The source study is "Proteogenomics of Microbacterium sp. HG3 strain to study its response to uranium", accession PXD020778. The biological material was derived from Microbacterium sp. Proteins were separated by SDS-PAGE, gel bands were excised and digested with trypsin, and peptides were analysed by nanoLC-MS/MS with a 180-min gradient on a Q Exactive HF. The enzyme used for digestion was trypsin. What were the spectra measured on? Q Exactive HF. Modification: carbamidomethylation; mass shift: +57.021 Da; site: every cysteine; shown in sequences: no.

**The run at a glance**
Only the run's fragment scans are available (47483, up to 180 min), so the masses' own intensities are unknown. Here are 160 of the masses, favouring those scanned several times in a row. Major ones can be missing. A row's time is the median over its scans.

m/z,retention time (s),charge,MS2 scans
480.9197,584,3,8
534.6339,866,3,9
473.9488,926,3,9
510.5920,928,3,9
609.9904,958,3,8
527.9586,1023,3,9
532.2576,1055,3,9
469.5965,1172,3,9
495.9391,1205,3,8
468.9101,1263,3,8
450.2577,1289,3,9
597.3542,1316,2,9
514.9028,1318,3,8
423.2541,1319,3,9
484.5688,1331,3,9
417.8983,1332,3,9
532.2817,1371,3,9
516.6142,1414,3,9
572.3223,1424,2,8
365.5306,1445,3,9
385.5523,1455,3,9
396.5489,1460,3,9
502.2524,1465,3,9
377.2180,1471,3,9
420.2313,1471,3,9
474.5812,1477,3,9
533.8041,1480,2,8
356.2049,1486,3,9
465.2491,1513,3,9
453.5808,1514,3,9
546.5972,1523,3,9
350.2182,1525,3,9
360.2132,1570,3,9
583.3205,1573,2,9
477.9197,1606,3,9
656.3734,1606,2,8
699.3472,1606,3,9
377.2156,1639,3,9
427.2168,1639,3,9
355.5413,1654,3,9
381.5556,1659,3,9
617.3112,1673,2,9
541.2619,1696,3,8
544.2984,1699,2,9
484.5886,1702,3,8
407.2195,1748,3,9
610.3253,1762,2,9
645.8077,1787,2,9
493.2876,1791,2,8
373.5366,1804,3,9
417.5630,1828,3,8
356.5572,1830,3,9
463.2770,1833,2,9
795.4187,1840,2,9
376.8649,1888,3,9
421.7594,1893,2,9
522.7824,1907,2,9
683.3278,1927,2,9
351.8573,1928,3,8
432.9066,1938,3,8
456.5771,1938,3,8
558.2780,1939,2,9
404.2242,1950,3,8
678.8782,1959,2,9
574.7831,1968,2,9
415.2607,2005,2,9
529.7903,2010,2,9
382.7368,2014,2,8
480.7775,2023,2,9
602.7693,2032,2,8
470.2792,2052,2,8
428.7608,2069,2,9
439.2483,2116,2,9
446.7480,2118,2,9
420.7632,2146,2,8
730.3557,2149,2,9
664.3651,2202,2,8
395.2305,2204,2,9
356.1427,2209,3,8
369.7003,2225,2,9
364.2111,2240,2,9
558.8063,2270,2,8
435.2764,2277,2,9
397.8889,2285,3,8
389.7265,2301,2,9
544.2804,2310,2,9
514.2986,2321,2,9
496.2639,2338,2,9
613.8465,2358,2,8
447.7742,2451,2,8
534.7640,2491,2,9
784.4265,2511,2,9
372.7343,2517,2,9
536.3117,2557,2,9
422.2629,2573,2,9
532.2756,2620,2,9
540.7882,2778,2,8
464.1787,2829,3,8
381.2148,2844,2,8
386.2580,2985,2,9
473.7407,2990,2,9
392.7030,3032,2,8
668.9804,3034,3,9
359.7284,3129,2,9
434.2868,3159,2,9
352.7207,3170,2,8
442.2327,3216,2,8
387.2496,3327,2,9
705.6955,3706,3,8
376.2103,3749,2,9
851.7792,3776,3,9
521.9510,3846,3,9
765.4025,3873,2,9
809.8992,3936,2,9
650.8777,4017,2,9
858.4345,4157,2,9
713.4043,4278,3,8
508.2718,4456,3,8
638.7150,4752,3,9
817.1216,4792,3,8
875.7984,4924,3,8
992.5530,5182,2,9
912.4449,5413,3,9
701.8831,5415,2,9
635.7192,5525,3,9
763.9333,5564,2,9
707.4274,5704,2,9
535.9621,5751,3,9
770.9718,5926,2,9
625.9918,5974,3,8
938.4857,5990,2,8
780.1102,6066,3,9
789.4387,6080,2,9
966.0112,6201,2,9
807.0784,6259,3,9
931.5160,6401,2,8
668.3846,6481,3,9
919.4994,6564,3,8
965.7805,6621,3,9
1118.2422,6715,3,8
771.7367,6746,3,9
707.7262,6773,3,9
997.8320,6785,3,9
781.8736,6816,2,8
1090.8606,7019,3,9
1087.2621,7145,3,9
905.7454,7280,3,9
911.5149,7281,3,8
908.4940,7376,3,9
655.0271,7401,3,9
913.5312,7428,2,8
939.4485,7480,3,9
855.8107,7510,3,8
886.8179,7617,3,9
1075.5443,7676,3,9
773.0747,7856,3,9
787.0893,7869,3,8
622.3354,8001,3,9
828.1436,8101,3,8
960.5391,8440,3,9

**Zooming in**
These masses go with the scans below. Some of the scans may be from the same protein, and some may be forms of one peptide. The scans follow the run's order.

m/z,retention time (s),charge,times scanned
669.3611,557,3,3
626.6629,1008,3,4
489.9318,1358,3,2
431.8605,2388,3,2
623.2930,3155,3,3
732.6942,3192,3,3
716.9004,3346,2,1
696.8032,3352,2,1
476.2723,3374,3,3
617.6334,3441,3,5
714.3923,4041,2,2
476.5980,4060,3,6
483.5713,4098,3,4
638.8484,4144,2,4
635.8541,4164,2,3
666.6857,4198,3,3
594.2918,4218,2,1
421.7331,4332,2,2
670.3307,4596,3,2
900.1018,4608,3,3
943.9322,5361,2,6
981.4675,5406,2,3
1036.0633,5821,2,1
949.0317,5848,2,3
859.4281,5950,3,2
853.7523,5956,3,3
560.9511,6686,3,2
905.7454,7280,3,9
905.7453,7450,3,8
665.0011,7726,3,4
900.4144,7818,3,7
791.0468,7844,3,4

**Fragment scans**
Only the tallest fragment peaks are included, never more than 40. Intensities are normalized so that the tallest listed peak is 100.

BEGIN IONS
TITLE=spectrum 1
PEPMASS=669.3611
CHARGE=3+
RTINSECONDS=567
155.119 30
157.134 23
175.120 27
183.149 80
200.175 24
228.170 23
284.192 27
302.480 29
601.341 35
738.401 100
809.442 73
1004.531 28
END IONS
Fragment matches:
y1 +R	175.120
y5	601.341
y6 +H	738.401
y7 +A	809.442
b2 +KV	228.170
a2	200.175
Putative IDs:
1. KVAIVGYGSQGHAHAQNLR | 90%
From: Ketol-acid reductoisomerase (ilvC, A0ACD4B1R5, Microbacterium maritypicum)

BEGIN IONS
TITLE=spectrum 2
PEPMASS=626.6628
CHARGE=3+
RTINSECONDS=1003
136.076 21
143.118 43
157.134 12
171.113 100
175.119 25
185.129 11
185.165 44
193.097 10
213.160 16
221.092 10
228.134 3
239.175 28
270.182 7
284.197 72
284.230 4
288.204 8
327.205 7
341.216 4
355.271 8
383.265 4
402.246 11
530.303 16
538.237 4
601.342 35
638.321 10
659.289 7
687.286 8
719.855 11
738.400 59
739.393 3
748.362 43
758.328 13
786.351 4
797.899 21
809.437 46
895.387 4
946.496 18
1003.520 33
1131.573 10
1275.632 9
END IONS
Compared with scan 1, this peptide measures about 128.09 Da lighter. Shared peaks include that scan's y1, y5, y6 and y7.
Fragment matches:
y1 +R	175.119
y2 +L	288.204
y3 +N	402.246
y4 +Q	530.303
y5 +A	601.342
y6 +H	738.400
y7 +A	809.437
y8 +H	946.496
y9 +G	1003.520
y10 +Q	1131.573
y12 +GS	1275.632
y12 2+	638.321
y13 2+ +Y	719.855
y14 2+ +G	748.362
y15 2+ +V	797.899
b2 +VA	171.113
b3 +I	284.197
b4 +V	383.265
a2	143.118
a4	355.271
int AI-CO	157.134
int AI	185.129
int IV-CO	185.165
int GY-CO	193.097
int IV	213.160
int GY	221.092
int NL	228.134
int IVG	270.182
int AIVG	341.216
Y immonium	136.076
Putative IDs:
1. VAIVGYGSQGHAHAQNLR | 99%
From: Ketol-acid reductoisomerase (ilvC, A0ACD4B1R5, Microbacterium maritypicum)

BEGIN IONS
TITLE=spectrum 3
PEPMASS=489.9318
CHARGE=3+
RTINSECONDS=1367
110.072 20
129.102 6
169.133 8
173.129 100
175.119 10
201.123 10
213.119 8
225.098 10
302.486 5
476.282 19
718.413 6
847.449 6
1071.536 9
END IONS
Fragment matches:
y1 +R	175.119
y4 +TVT	476.282
y6 +EI	718.413
y7 +E	847.449
y9 +SH	1071.536
b2 +TV	201.123
a2	173.129
int SH	225.098
H immonium	110.072
Putative IDs:
1. TVPVSHEEITVTR | 99%

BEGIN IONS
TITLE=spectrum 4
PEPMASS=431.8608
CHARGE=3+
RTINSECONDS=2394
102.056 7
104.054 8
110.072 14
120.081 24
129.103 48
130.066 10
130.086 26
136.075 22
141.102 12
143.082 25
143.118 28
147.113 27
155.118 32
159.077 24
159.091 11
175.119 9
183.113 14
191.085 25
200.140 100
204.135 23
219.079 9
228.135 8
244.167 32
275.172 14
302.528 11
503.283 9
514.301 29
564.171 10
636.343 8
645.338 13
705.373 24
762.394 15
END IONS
Fragment matches: -
Putative IDs: unassigned

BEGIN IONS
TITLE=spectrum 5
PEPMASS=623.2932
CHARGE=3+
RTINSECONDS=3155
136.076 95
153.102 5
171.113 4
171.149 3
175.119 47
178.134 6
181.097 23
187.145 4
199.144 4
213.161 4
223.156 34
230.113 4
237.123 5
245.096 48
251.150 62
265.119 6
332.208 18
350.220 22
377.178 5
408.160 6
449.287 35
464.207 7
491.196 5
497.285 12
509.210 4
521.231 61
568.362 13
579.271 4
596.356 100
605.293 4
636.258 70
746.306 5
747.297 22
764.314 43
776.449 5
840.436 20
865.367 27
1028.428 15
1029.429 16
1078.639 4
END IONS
Fragment matches:
y1 +R	175.119
y3 +SD	377.178
y4 +S	464.207
y5 +G	521.231
y6 +N[Deamidated]	636.258
y7 +Q	764.314
y8 +T	865.367
y9 +Y	1028.428
b2 +HL	251.150
b3 +V	350.220
b4 +V	449.287
b5 +F	596.356
b7 +PM[Oxidation]	840.436
y7-H2O	746.306
y7-NH3	747.297
b3-H2O	332.208
b7-CH4SO	776.449
a2	223.156
a5	568.362
int VV-CO	171.149
int VV	199.144
int LV	213.161
int TQ	230.113
int YT-CO	237.123
int PM[Oxidation]	245.096
int YT	265.119
int PM[Oxidation]Y	408.160
int PM[Oxidation]YT	509.210
Y immonium	136.076
y9 isotope	1029.429
Putative IDs:
1. HLVVFPM[Oxidation]YTQN[Deamidated]GSSDR | 99%
From: DUF6421 family protein (NMQ05_14960, A0ACD4B4T4, Microbacterium maritypicum)

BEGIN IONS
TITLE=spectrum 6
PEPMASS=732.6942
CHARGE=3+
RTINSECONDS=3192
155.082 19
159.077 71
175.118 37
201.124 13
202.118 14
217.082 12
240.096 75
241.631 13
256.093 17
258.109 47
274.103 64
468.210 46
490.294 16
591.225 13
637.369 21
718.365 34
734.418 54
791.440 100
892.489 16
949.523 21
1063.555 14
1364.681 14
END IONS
Fragment matches:
y1 +R	175.118
y4 +TLT	490.294
y5 +F	637.369
y6 +P	734.418
y7 +G	791.440
y8 +T	892.489
y10 +NG	1063.555
y13 +TAE	1364.681
b2 +TG	159.077
b3 +D	274.103
b6 +TTD	591.225
b3-H2O	256.093
int GP	155.082
int DT	217.082
Putative IDs:
1. TGDTTDLKTAENGTGPFTLTR | 90%

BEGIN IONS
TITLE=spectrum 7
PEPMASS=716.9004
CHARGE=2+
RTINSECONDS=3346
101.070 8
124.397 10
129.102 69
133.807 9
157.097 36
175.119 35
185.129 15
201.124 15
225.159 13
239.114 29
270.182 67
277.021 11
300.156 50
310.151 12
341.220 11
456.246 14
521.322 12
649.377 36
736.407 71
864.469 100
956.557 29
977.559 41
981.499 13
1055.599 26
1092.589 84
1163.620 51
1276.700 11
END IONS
Fragment matches:
y1 +R	175.119
y4 +FAK	521.322
y6 +GA	649.377
y7 +S	736.407
y8 +Q	864.469
y9 +I	977.559
y10 +D	1092.589
y11 +A	1163.620
y12 +L	1276.700
b2 +GV	157.097
b3 +L	270.182
b4 +A	341.220
b5 +D	456.246
a2	129.102
int LA	185.129
int LAD	300.156
Q immonium	101.070
Putative IDs:
1. GVLADIQSGAFAKR | 99%
From: Ketol-acid reductoisomerase (ilvC, A0ACD4B1R5, Microbacterium maritypicum)

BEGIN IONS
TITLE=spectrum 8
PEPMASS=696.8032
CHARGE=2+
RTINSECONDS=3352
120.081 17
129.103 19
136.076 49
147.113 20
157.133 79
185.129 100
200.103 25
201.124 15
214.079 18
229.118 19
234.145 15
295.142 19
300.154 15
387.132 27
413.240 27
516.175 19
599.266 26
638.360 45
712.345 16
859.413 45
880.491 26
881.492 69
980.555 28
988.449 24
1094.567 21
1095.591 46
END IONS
Fragment matches:
y1 +K	147.113
y2 +S	234.145
y5 +DSY	599.266
y6 +L	712.345
y7 +F	859.413
y8 +E	988.449
y1-H2O	129.103
b4-H2O	387.132
b5-H2O	516.175
F immonium	120.081
Y immonium	136.076
Putative IDs:
1. EGAM[Oxidation]EFLDSYSK | 99%

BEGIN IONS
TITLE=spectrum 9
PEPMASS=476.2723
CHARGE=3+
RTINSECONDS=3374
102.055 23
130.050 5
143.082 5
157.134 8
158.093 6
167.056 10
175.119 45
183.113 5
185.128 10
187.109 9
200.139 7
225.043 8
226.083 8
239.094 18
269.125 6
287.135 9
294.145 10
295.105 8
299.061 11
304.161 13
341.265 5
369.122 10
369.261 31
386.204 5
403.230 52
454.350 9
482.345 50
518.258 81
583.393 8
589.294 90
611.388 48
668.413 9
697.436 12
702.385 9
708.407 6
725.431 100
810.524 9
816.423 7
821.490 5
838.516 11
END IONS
Fragment matches:
y1 +R	175.119
y2 +E	304.161
y3 +V	403.230
y4 +D	518.258
y5 +A	589.294
y6 +L	702.385
y7 +N	816.423
b3 +RLV	369.261
b4 +L	482.345
b5 +E	611.388
b6 +N	725.431
b7 +L	838.516
y1-NH3	158.093
y2-NH3	287.135
y3-NH3	386.204
b6-NH3	708.407
b7-NH3	821.490
a3	341.265
a4	454.350
a5	583.393
a6	697.436
a7	810.524
int LA-CO	157.134
int LA	185.128
E immonium	102.055
Putative IDs:
1. RLVLENLADVER | 99%
From: Aminopeptidase N (MLI01_08370, A0A4Y4B5H3, Microbacterium maritypicum)

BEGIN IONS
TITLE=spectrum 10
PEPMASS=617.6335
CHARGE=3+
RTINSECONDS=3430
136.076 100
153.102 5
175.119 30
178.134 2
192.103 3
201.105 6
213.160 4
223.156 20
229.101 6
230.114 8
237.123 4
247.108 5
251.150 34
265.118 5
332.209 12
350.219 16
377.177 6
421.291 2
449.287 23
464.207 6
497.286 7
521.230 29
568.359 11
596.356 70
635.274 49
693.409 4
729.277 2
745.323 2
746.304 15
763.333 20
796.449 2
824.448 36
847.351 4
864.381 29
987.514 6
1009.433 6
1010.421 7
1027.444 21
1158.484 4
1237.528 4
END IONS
Relative to scan 5, this peptide measures about 16.98 Da lighter. Shared peaks include scan 5's b2, b3, b4, b5, y1, y3, y4 and y5.
Fragment matches:
y1 +R	175.119
y3 +SD	377.177
y4 +S	464.207
y5 +G	521.230
y6 +N	635.274
y7 +Q	763.333
y8 +T	864.381
y9 +Y	1027.444
y10 +M	1158.484
b2 +HL	251.150
b3 +V	350.219
b4 +V	449.287
b5 +F	596.356
b6 +P	693.409
b7 +M	824.448
b8 +Y	987.514
y7-H2O	745.323
y7-NH3	746.304
y8-NH3	847.351
y9-H2O	1009.433
y9-NH3	1010.421
y11-H2O	1237.528
b3-H2O	332.209
a2	223.156
a4	421.291
a5	568.359
a7	796.449
int PM-CO	201.105
int LV	213.160
int PM	229.101
int TQ	230.114
int YT-CO	237.123
int YT-H2O	247.108
int YT	265.118
Y immonium	136.076
Putative IDs:
1. HLVVFPMYTQNGSSDR | 99%
From: DUF6421 family protein (NMQ05_14960, A0ACD4B4T4, Microbacterium maritypicum)

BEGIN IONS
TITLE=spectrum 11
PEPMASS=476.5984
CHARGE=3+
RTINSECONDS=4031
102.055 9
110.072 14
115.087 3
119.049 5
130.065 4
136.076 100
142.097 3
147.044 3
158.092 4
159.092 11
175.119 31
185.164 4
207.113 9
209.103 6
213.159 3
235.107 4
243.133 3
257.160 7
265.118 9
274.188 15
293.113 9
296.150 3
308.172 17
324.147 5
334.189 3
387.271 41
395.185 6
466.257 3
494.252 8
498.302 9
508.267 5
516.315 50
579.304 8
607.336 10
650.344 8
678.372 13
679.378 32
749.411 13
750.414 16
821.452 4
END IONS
Fragment matches:
y1 +R	175.119
y2 +V	274.188
y3 +L	387.271
y4 +E	516.315
y5 +Y	679.378
y6 +A	750.414
y7 +A	821.452
b3 +VAH	308.172
b4 +W	494.252
b5 +L	607.336
b6 +A	678.372
b7 +A	749.411
y1-NH3	158.092
y2-NH3	257.160
y4-H2O	498.302
a4	466.257
int LV-CO	185.164
int AY-CO	207.113
int AH	209.103
int LV	213.159
int AY	235.107
int EL	243.133
int YE-CO	265.118
int YE	293.113
int HW-CO	296.150
int HW	324.147
int AHW	395.185
int AHWL	508.267
E immonium	102.055
H immonium	110.072
Y immonium	136.076
W immonium	159.092
Putative IDs:
1. VAHWLAAYELVR | 99%
From: DUF6421 family protein (NMQ05_14960, A0ACD4B4T4, Microbacterium maritypicum)

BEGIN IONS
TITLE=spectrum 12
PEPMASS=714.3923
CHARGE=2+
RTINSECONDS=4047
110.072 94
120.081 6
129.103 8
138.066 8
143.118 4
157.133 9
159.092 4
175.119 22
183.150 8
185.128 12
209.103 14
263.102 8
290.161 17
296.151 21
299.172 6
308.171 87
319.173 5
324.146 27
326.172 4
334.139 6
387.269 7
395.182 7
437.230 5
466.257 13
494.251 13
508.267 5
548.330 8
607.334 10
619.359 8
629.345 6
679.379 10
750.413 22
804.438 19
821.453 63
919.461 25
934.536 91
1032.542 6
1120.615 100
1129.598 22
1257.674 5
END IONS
Same neutral mass as scan 11, at another charge and at about the same time. Shared peaks include that scan's b3, b4, b5, y1, y3, y5, y6 and y7.
Fragment matches:
y1 +R	175.119
y3 +LV	387.269
y5 +YE	679.379
y6 +A	750.413
y7 +A	821.453
y8 +L	934.536
y9 +W	1120.615
y10 +H	1257.674
y10 2+	629.345
b3 +VAH	308.171
b4 +W	494.251
b5 +L	607.334
b3-H2O	290.161
a2	143.118
a4	466.257
int AH	209.103
int HW-CO	296.151
int HW	324.146
int AHW	395.182
int HWL	437.230
int AHWL	508.267
H immonium	110.072
W immonium	159.092
Putative IDs:
1. VAHWLAAYELVR | 99%
From: DUF6421 family protein (NMQ05_14960, A0ACD4B4T4, Microbacterium maritypicum)
Probable co-eluting peptide: LANPLDGQAPYLR [z=2] - b2 185.128, b3 299.172, y5 619.359, y7 804.438, y8 919.461, y9 1032.542, y10 1129.598

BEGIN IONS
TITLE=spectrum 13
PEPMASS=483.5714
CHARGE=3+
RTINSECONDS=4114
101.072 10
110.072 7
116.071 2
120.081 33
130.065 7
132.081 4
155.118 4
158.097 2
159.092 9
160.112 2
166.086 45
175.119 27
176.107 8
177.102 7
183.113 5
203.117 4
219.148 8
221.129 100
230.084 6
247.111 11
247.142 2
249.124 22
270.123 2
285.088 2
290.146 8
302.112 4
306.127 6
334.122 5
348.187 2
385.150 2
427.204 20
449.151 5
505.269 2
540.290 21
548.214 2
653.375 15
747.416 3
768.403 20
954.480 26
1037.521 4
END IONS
Fragment matches:
y1 +R	175.119
y2 +D	290.146
y3 +H	427.204
y4 +I	540.290
y5 +I	653.375
y6 +D	768.403
y7 +W	954.480
b2 +TF	249.124
y8-CH4SO	1037.521
a2	221.129
int VM[Oxidation]	247.111
int WD	302.112
int M[Oxidation]W-CO	306.127
int M[Oxidation]W	334.122
int M[Oxidation]WD	449.151
H immonium	110.072
F immonium	120.081
W immonium	159.092
Putative IDs:
1. TFVM[Oxidation]WDIIHDR | 85%
2. TFVM[Oxidation]WDLIHDR | 10%
From: DUF6421 family protein (NMQ05_14960, A0ACD4B4T4, Microbacterium maritypicum)

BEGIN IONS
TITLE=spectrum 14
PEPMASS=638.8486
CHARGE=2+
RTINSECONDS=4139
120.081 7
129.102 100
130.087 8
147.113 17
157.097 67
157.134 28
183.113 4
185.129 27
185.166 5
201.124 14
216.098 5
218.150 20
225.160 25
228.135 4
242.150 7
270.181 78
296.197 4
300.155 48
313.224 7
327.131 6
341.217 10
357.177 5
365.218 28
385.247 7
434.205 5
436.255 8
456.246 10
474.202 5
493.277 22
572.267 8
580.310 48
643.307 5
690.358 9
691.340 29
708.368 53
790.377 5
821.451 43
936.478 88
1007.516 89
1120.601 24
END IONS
Compared with scan 7, the neutral mass is about 156.10 Da lighter. Shared peaks include scan 7's b2, b3, b4 and b5. Moved by the same mass: that scan's y4 to 365.218 (y3 here), y6 to 493.277 (y5 here), y7 to 580.310 (y6 here), y8 to 708.368 (y7 here), y9 to 821.451 (y8 here).
Fragment matches:
y1 +K	147.113
y2 +A	218.150
y3 +F	365.218
y4 +A	436.255
y5 +G	493.277
y6 +S	580.310
y7 +Q	708.368
y8 +I	821.451
y9 +D	936.478
y10 +A	1007.516
y11 +L	1120.601
b2 +GV	157.097
b3 +L	270.181
b4 +A	341.217
b5 +D	456.246
y1-NH3	130.087
y2-NH3	201.124
y7-H2O	690.358
y7-NH3	691.340
a2	129.102
a4	313.224
int LA-CO	157.134
int LA	185.129
int QS	216.098
int IQ	242.150
int LAD	300.155
int DIQ	357.177
F immonium	120.081
Putative IDs:
1. GVLADIQSGAFAK | 99%
From: Ketol-acid reductoisomerase (ilvC, A0ACD4B1R5, Microbacterium maritypicum)

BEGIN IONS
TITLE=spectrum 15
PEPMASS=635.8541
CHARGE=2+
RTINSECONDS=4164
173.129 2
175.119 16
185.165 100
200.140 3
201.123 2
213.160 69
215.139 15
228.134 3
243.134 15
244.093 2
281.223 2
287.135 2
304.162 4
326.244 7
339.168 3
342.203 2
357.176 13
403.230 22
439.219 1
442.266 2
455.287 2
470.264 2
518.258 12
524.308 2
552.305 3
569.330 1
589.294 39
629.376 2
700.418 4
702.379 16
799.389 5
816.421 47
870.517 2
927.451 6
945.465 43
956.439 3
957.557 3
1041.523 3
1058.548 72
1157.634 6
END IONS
Against scan 9, this peptide measures about 156.10 Da lighter. Recurring here: that scan's y1, y2, y3, y4, y5, y6 and y7. Shifted by that mass: scan 9's b3 to 213.160 (b2 here), b4 to 326.244 (b3 here), b5 to 455.287 (b4 here), b6 to 569.330 (b5 here).
Fragment matches:
y1 +R	175.119
y2 +E	304.162
y3 +V	403.230
y4 +D	518.258
y5 +A	589.294
y6 +L	702.379
y7 +N	816.421
y8 +E	945.465
y9 +L	1058.548
b2 +LV	213.160
b3 +L	326.244
b4 +E	455.287
b5 +N	569.330
y2-NH3	287.135
y7-NH3	799.389
y8-H2O	927.451
y9-NH3	1041.523
b5-NH3	552.305
a2	185.165
int NL-CO	200.140
int LE-CO	215.139
int NL	228.134
int LE	243.134
int EN	244.093
int LEN-H2O	339.168
int VLE	342.203
int LEN	357.176
int LENL	470.264
Putative IDs:
1. LVLENLADVER | 99%
From: Aminopeptidase N (MLI01_08370, A0A4Y4B5H3, Microbacterium maritypicum)

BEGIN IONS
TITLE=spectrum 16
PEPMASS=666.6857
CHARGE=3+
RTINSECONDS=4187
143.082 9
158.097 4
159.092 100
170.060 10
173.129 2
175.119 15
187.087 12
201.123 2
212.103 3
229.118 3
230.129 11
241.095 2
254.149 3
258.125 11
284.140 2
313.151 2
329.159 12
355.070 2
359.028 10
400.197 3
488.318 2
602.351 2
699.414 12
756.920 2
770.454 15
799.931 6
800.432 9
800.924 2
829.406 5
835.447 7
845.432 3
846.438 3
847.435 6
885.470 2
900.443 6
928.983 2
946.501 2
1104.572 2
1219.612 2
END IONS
Fragment matches:
y1 +R	175.119
y4 +TIV	488.318
y5 +N	602.351
y6 +P	699.414
y7 +A	770.454
y8 +D	885.470
y14 2+	799.931
y15 2+ +A	835.447
b2 +AA	143.082
b3 +W	329.159
b4 +A	400.197
int SL-CO	173.129
int SL	201.123
int PN	212.103
int AW-CO	230.129
int AW	258.125
int PNT	313.151
W immonium	159.092
y14 2+ isotope	800.432
Putative IDs:
1. AAWASLIERDDAPNTIVR | 99%
From: Aminopeptidase N (MLI01_08370, A0A4Y4B5H3, Microbacterium maritypicum)

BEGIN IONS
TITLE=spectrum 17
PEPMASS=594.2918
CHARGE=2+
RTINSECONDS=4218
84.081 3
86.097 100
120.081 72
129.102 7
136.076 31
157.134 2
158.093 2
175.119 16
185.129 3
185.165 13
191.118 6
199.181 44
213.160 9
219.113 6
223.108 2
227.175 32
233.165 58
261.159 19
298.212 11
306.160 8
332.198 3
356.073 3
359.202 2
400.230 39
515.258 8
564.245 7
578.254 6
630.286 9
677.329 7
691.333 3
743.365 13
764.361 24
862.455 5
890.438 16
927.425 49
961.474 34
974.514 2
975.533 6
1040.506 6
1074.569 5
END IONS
Fragment matches:
y1 +R	175.119
y2 +M	306.160
y4 +EE	564.245
y5 +L	677.329
y6 +S	764.361
y7 +Y	927.425
y8 +L	1040.506
b2 +FL	261.159
y1-NH3	158.093
a2	233.165
L/I immonium	86.097
F immonium	120.081
Y immonium	136.076
Putative IDs:
1. FLYSLEEMR | 99%
From: DUF6421 family protein (NMQ05_14960, A0ACD4B4T4, Microbacterium maritypicum)

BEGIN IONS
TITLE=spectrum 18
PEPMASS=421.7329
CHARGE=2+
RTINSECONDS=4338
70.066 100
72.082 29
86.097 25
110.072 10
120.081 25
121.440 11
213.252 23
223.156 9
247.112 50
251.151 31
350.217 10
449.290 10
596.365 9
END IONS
Relative to scan 10, the neutral mass is about 1008.43 Da lighter. The peaks in common include scan 10's b2, b3, b4 and b5.
Fragment matches:
y2 +PM	247.112
b2 +HL	251.151
b3 +V	350.217
b4 +V	449.290
b5 +F	596.365
a2	223.156
P immonium	70.066
V immonium	72.082
L/I immonium	86.097
H immonium	110.072
F immonium	120.081
Putative IDs:
1. HLVVFPM | 95%
From: DUF6421 family protein (NMQ05_14960, A0ACD4B4T4, Microbacterium maritypicum)

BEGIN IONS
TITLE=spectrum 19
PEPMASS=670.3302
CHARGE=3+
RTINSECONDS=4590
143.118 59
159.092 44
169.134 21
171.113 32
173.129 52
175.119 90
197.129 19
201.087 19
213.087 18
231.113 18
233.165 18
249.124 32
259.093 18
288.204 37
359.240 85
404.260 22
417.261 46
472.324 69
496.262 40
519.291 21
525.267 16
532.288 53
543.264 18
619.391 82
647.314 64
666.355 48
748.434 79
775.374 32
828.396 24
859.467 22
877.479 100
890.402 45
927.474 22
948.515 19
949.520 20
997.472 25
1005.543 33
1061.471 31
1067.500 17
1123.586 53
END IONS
Fragment matches:
y1 +R	175.119
y2 +L	288.204
y3 +A	359.240
y4 +L	472.324
y5 +F	619.391
y6 +E	748.434
y7 +E	877.479
y8 +A	948.515
y9 +G	1005.543
b3 +RFI	417.261
b4 +D	532.288
b5 +D	647.314
b6 +Q	775.374
b7 +D	890.402
b9 +NG	1061.471
y7-H2O	859.467
int AE	201.087
int EE	259.093
y8 isotope	949.520
Putative IDs:
1. RFIDDQDNGAEEFLALR | 99%
From: Ketol-acid reductoisomerase (ilvC, A0ACD4B1R5, Microbacterium maritypicum)

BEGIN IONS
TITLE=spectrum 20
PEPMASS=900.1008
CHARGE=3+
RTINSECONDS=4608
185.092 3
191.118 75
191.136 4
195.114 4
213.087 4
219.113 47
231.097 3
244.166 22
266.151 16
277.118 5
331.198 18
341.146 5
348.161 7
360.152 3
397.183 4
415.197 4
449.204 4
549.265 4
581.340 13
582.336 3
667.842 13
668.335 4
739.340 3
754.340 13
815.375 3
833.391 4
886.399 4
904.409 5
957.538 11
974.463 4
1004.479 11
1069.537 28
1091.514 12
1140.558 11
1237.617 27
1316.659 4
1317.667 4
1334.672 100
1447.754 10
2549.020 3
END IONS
Fragment matches:
y2 +PK	244.166
y3 +S	331.198
y5 +HI	581.340
y9	1069.537
y10 +A	1140.558
y11 +P	1237.617
y12 +P	1334.672
y12 2+	667.842
y13 +L	1447.754
y19 2+	1004.479
b2 +AF	219.113
b3 +E	348.161
b4 +T	449.204
b10	833.391
b11 +A	904.409
y12-H2O	1316.659
y12-NH3	1317.667
b10-H2O	815.375
b11-H2O	886.399
a2	191.118
int SP	185.092
int PP	195.114
int ET-H2O	213.087
int ET	231.097
int PPA	266.151
int FE	277.118
int PEFDHI	739.340
Putative IDs:
1. AFETGAGGAAASMELPPAPEFDHISPK | 99%

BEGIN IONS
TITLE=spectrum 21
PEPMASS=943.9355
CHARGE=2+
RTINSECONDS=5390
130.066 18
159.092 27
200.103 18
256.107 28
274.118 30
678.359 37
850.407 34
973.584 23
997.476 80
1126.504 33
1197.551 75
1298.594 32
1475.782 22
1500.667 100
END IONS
Fragment matches:
y6	678.359
y8 +GD	850.407
y9 +F	997.476
y10 +E	1126.504
y11 +A	1197.551
y12 +T	1298.594
y14 +SD	1500.667
b2 +WS	274.118
b2-H2O	256.107
W immonium	159.092
Putative IDs:
1. WSISDTAEFGDYVSGPR | 99%
From: Ketol-acid reductoisomerase (ilvC, A0ACD4B1R5, Microbacterium maritypicum)

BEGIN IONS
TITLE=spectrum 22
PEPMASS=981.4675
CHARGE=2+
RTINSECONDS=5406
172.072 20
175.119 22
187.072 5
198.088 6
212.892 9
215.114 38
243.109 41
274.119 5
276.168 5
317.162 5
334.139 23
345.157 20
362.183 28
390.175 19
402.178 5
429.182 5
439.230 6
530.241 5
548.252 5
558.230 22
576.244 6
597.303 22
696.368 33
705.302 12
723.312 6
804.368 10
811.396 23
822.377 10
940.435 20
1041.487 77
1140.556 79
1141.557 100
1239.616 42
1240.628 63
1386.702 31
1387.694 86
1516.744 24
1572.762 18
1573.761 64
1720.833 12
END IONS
Fragment matches:
y1 +R	175.119
y2 +T	276.168
y3 +Y	439.230
y5 +SA	597.303
y6 +V	696.368
y7 +D	811.396
y8 +E	940.435
y9 +T	1041.487
y10 +V	1140.556
y11 +V	1239.616
y12 +F	1386.702
y14 +GE	1572.762
b3 +GGG	172.072
b4 +A	243.109
b5 +F	390.175
b7 +GE	576.244
b8 +F	723.312
b9 +V	822.377
b6-H2O	429.182
b7-H2O	558.230
b8-H2O	705.302
b9-H2O	804.368
a4	215.114
a5	362.183
int GE	187.072
int FGE	334.139
y10 isotope	1141.557
y11 isotope	1240.628
Putative IDs:
1. GGGAFGEFVVTEDVSAYTR | 99%
From: Catalase (NMQ05_17620, A0ACD4B5A3, Microbacterium maritypicum)

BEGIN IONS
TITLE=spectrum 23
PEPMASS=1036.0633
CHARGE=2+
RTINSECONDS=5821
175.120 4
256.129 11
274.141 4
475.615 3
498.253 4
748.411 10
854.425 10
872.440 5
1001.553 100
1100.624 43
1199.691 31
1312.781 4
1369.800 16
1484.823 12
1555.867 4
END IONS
Fragment matches:
y1 +R	175.120
y7	748.411
y10 +PGV	1001.553
y11 +V	1100.624
y12 +V	1199.691
y13 +L	1312.781
y14 +G	1369.800
y15 +D	1484.823
y16 +A	1555.867
b3 +TTA	274.141
b9	872.440
b3-H2O	256.129
b5-H2O	498.253
b9-H2O	854.425
Putative IDs:
1. TTALEADGLVVPGVGAFQAVR | 99%

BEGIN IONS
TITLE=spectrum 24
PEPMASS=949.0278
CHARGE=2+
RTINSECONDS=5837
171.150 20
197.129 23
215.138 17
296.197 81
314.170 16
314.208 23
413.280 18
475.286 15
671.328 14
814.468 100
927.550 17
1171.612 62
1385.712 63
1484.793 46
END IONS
Fragment matches:
y4	475.286
y7 +PLE	814.468
y8 +L	927.550
y10 +DE	1171.612
y12 +DV	1385.712
y13 +V	1484.793
b2 +IT	215.138
b3 +V	314.208
b4 +V	413.280
b2-H2O	197.129
b3-H2O	296.197
int VVD	314.170
Putative IDs:
1. ITVVVDVDELPLEQVTK | 80%
2. ITVVVDVEDLPLEQVTK | 15%
From: Acetolactate synthase small subunit (ilvN, A0ACD4B1K7, Microbacterium maritypicum), if the peptide is right

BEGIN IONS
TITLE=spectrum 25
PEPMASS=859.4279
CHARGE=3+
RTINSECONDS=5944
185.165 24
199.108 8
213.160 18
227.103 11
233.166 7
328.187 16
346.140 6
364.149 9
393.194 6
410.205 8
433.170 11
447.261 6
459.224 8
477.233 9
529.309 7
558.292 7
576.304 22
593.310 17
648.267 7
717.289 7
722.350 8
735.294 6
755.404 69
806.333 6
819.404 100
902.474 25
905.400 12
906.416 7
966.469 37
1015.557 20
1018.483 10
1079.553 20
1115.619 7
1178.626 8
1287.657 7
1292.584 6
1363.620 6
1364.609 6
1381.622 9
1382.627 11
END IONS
Fragment matches:
y3 +AM[Oxidation]R	393.194
y5 +TV	593.310
y6 +E	722.350
y7 +P	819.404
y7 2+	410.205
y8 +F	966.469
y9 +L	1079.553
y10 +V	1178.626
y5-CH4SO	529.309
y7-CH4SO	755.404
y8-CH4SO	902.474
y9-CH4SO	1015.557
int DFT-H2O	346.140
int DFT	364.149
int PGYD	433.170
int IDFT	477.233
int PGYDTN	648.267
Putative IDs:
1. LIDFTPGYDTNSAVLFPETVAM[Oxidation]R with an M+3 precursor | 85%
From: a variant or close relative of DUF6421 family protein (NMQ05_14960, A0ACD4B4T4, Microbacterium maritypicum)

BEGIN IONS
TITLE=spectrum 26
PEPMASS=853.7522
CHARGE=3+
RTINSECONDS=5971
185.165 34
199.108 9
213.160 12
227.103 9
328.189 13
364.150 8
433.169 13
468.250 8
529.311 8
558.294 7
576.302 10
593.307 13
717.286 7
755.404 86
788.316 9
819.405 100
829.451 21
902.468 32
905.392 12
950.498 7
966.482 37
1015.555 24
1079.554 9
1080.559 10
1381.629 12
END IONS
Fragment matches:
y5	593.307
y7 +PE	819.405
y8 +F	966.482
y9 +L	1079.554
b2 +LV	213.160
b3 +D	328.189
b5 +FT	576.302
b13	1381.629
y5-CH4SO	529.311
y7-CH4SO	755.404
y9-CH4SO	1015.555
b5-H2O	558.294
a2	185.165
int TP	199.108
int PE	227.103
int DFT	364.150
int PGYD	433.169
y9 isotope	1080.559
Putative IDs:
1. LVDFTPGYDTNSAVLFPETVAM[Oxidation]R | 90%
From: DUF6421 family protein (NMQ05_14960, A0ACD4B4T4, Microbacterium maritypicum)

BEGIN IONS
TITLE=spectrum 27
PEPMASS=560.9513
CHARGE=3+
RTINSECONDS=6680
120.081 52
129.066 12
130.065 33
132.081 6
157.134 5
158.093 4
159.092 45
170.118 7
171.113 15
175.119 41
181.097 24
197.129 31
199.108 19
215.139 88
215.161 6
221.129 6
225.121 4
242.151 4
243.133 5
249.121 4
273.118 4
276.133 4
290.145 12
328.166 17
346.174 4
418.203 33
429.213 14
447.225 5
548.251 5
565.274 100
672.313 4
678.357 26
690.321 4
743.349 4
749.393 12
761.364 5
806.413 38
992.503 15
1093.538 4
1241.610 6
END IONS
Fragment matches:
y1 +R	175.119
y2 +D	290.145
y3 +Q	418.203
y4 +F	565.274
y5 +I	678.357
y6 +A	749.393
y7 +G	806.413
y8 +W	992.503
y9 +T	1093.538
b2 +EI	243.133
y1-NH3	158.093
y2-NH3	273.118
y4-NH3	548.251
b2-H2O	225.121
a2	215.139
int GA	129.066
int PT-CO	171.113
int PT-H2O	181.097
int PT	199.108
int TF-CO	221.129
int GAI	242.151
int TF	249.121
int FQ	276.133
int PTF-H2O	328.166
int PTF	346.174
int PTFT	447.225
int PTFTWG	690.321
F immonium	120.081
W immonium	159.092
Putative IDs:
1. EIPTFTWGAIFQDR | 99%
From: DUF6421 family protein (NMQ05_14960, A0ACD4B4T4, Microbacterium maritypicum)

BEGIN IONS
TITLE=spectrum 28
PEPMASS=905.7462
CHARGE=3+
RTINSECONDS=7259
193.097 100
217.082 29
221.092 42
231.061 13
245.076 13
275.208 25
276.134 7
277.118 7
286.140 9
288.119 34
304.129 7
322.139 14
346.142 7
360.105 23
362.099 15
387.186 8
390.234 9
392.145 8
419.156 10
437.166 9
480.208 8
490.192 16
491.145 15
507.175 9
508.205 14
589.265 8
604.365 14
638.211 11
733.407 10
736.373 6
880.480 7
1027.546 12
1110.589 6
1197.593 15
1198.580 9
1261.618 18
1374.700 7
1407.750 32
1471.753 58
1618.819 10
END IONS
Fragment matches:
y2 +KK	275.208
y3 +D	390.234
y5 +TL	604.365
y6 +E	733.407
y7 +F	880.480
y8 +F	1027.546
y10 +SM[Oxidation]	1261.618
y11 +L	1374.700
y12 +P	1471.753
y12 2+	736.373
y13 +F	1618.819
b2 +GY	221.092
b3 +T	322.139
b4 +D	437.166
b5 +A	508.205
y9-CH4SO	1110.589
y12-CH4SO	1407.750
b3-H2O	304.129
b4-H2O	419.156
b5-H2O	490.192
b6-H2O	589.265
a2	193.097
a5	480.208
int TD	217.082
int DD	231.061
int DE	245.076
int EF	277.118
int DAV	286.140
int TDA	288.119
int VMD	346.142
int DDE	360.105
int MDD	362.099
int TDAV	387.186
int DEF	392.145
int MDDE	491.145
int DDEF	507.175
Putative IDs:
1. GYTDAVMDDEFPLSM[Oxidation]FFETLDKK | 99%
From: DUF6421 family protein (NMQ05_14960, A0ACD4B4T4, Microbacterium maritypicum)

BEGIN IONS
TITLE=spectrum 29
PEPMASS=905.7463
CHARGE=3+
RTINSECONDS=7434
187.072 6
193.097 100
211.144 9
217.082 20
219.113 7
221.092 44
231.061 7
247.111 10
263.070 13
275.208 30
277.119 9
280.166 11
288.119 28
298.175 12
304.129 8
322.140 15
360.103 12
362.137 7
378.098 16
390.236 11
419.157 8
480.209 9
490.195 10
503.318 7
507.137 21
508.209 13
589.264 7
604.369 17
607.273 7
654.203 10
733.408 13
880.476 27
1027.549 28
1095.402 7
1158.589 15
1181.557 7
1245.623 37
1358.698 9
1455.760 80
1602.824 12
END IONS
The same precursor as scan 28, but 3 min later. A modification may sit on another residue here, which would move the fragments between the two sites. Shared peaks include scan 28's b3, b5, y2, y3, y5, y6, y7 and y8.
Fragment matches:
y2 +KK	275.208
y3 +D	390.236
y4 +L	503.318
y5 +T	604.369
y6 +E	733.408
y7 +F	880.476
y8 +F	1027.549
y9 +M	1158.589
y10 +S	1245.623
y11 +L	1358.698
y12 +P	1455.760
y13 +F	1602.824
b2 +GY	221.092
b3 +T	322.140
b5 +DA	508.209
b6 +V	607.273
b3-H2O	304.129
b4-H2O	419.157
b5-H2O	490.195
b6-H2O	589.264
b10-H2O	1095.402
a2	193.097
a5	480.209
int DA	187.072
int PL	211.144
int TD	217.082
int DD	231.061
int VM[Oxidation]	247.111
int M[Oxidation]D	263.070
int EF	277.119
int PLS-H2O	280.166
int TDA	288.119
int PLS	298.175
int DDE	360.103
int VM[Oxidation]D	362.137
int M[Oxidation]DD	378.098
int M[Oxidation]DDE	507.137
Putative IDs:
1. GYTDAVM[Oxidation]DDEFPLSMFFETLDKK | 99%
From: DUF6421 family protein (NMQ05_14960, A0ACD4B4T4, Microbacterium maritypicum)

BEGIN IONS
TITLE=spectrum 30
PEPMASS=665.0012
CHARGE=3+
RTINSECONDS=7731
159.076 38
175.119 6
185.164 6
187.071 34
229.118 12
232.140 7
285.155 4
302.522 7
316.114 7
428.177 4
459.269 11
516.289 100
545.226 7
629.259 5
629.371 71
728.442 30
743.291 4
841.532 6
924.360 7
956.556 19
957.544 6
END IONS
Fragment matches:
y1 +R	175.119
y2 +G	232.140
y4 +NI	459.269
y5 +G	516.289
y6 +L	629.371
y7 +V	728.442
y8 +L	841.532
y9 +D	956.556
b2 +DA	187.071
b3 +E	316.114
b6 +TGA	545.226
b9 +SEY	924.360
b8-H2O	743.291
a2	159.076
int ID	229.118
int LGN	285.155
Putative IDs:
1. DAETGASEYIDLVLGNIGR | 50%
2. DAETGASEYLDLVLGNIGR | 50%
From: Aminopeptidase N (MLI01_08370, A0A4Y4B5H3, Microbacterium maritypicum)

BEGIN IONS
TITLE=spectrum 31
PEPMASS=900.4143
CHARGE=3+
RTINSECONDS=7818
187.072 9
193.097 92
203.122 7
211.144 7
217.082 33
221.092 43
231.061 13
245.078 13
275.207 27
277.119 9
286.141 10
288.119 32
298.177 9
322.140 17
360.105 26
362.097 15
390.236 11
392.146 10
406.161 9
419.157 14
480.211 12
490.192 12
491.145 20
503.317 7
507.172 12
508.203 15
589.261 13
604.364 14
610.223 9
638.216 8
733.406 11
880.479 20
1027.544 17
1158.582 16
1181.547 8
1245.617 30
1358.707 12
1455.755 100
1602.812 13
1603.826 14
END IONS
Relative to scan 28, the neutral mass is about 16.00 Da lighter. Recurring here: scan 28's b3, b5, y2, y3, y5, y6, y7 and y8. Moved by the same mass: that scan's y10 to 1245.617, y11 to 1358.707, y12 to 1455.755, y13 to 1602.812.
Fragment matches:
y2 +KK	275.207
y3 +D	390.236
y4 +L	503.317
y5 +T	604.364
y6 +E	733.406
y7 +F	880.479
y8 +F	1027.544
y9 +M	1158.582
y10 +S	1245.617
y11 +L	1358.707
y12 +P	1455.755
y13 +F	1602.812
b2 +GY	221.092
b3 +T	322.140
b5 +DA	508.203
b4-H2O	419.157
b5-H2O	490.192
b6-H2O	589.261
a2	193.097
a5	480.211
int DA	187.072
int PL	211.144
int TD	217.082
int DD	231.061
int DE	245.078
int EF	277.119
int DAV	286.141
int TDA	288.119
int PLS	298.177
int DDE	360.105
int DEF	392.146
int MDDE	491.145
int DDEF	507.172
y13 isotope	1603.826
Putative IDs:
1. GYTDAVMDDEFPLSMFFETLDKK | 99%
From: DUF6421 family protein (NMQ05_14960, A0ACD4B4T4, Microbacterium maritypicum)

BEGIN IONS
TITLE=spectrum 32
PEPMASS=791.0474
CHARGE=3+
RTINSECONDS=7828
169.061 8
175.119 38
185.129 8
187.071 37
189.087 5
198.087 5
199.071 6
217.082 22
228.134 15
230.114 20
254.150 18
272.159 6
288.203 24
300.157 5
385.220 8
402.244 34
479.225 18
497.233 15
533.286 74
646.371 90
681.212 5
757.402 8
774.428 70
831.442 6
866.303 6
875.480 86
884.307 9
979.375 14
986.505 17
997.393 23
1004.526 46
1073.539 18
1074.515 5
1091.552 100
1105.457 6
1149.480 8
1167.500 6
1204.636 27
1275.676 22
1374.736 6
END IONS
Fragment matches: -
Putative IDs: none found

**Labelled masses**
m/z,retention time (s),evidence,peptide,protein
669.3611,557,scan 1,KVAIVGYGSQGHAHAQNLR,ilvC
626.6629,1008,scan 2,VAIVGYGSQGHAHAQNLR,ilvC
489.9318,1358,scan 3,TVPVSHEEITVTR,-
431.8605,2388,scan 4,no label,-
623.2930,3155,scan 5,HLVVFPM[Oxidation]YTQN[Deamidated]GSSDR,DUF6421 family protein (A0ACD4B4T4)
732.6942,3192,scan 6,TGDTTDLKTAENGTGPFTLTR,-
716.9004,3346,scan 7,GVLADIQSGAFAKR,ilvC
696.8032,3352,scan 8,EGAM[Oxidation]EFLDSYSK,-
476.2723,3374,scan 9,RLVLENLADVER,Aminopeptidase N (A0A4Y4B5H3)
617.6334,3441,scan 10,HLVVFPMYTQNGSSDR,DUF6421 family protein (A0ACD4B4T4)
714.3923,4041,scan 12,VAHWLAAYELVR,DUF6421 family protein (A0ACD4B4T4)
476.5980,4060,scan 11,VAHWLAAYELVR,DUF6421 family protein (A0ACD4B4T4)
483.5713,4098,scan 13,TFVM[Oxidation]WDIIHDR,DUF6421 family protein (A0ACD4B4T4)
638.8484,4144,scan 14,GVLADIQSGAFAK,ilvC
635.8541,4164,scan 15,LVLENLADVER,Aminopeptidase N (A0A4Y4B5H3)
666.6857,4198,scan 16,AAWASLIERDDAPNTIVR,Aminopeptidase N (A0A4Y4B5H3)
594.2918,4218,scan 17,FLYSLEEMR,DUF6421 family protein (A0ACD4B4T4)
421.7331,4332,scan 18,HLVVFPM,DUF6421 family protein (A0ACD4B4T4)
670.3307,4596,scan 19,RFIDDQDNGAEEFLALR,ilvC
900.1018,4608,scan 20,AFETGAGGAAASMELPPAPEFDHISPK,-
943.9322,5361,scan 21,WSISDTAEFGDYVSGPR,ilvC
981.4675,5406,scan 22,GGGAFGEFVVTEDVSAYTR,Catalase (A0ACD4B5A3)
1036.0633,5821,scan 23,TTALEADGLVVPGVGAFQAVR,-
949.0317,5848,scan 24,ITVVVDVDELPLEQVTK (uncertain),"ilvN, if the peptide is right"
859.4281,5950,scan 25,LIDFTPGYDTNSAVLFPETVAM[Oxidation]R with an M+3 precursor,a variant or close relative of DUF6421 family protein (A0ACD4B4T4)
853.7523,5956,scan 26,LVDFTPGYDTNSAVLFPETVAM[Oxidation]R,DUF6421 family protein (A0ACD4B4T4)
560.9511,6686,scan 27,EIPTFTWGAIFQDR,DUF6421 family protein (A0ACD4B4T4)
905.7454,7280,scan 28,GYTDAVMDDEFPLSM[Oxidation]FFETLDKK,DUF6421 family protein (A0ACD4B4T4)
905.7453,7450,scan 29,GYTDAVM[Oxidation]DDEFPLSMFFETLDKK,DUF6421 family protein (A0ACD4B4T4)
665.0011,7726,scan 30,DAETGASEYIDLVLGNIGR (I or L uncertain),Aminopeptidase N (A0A4Y4B5H3)
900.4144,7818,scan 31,GYTDAVMDDEFPLSMFFETLDKK,DUF6421 family protein (A0ACD4B4T4)
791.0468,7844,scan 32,no label,-

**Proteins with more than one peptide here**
- Scans 1, 2, 7, 14, 19 and 21: 6 peptides of Ketol-acid reductoisomerase (ilvC, A0ACD4B1R5, Microbacterium maritypicum). These scans cover residues 20-38, 250-266 and 278-307 of its 342 residues.
- Scans 5, 10, 11, 12, 13, 17, 18, 25, 26, 27, 28, 29 and 31: 9 peptides of DUF6421 family protein (NMQ05_14960, A0ACD4B4T4, Microbacterium maritypicum) or of its close relatives.
- Scans 9, 15, 16 and 30: 4 peptides of Aminopeptidase N (MLI01_08370, A0A4Y4B5H3, Microbacterium maritypicum). These scans cover residues 577-595, 736-753 and 828-839 of its 850 residues.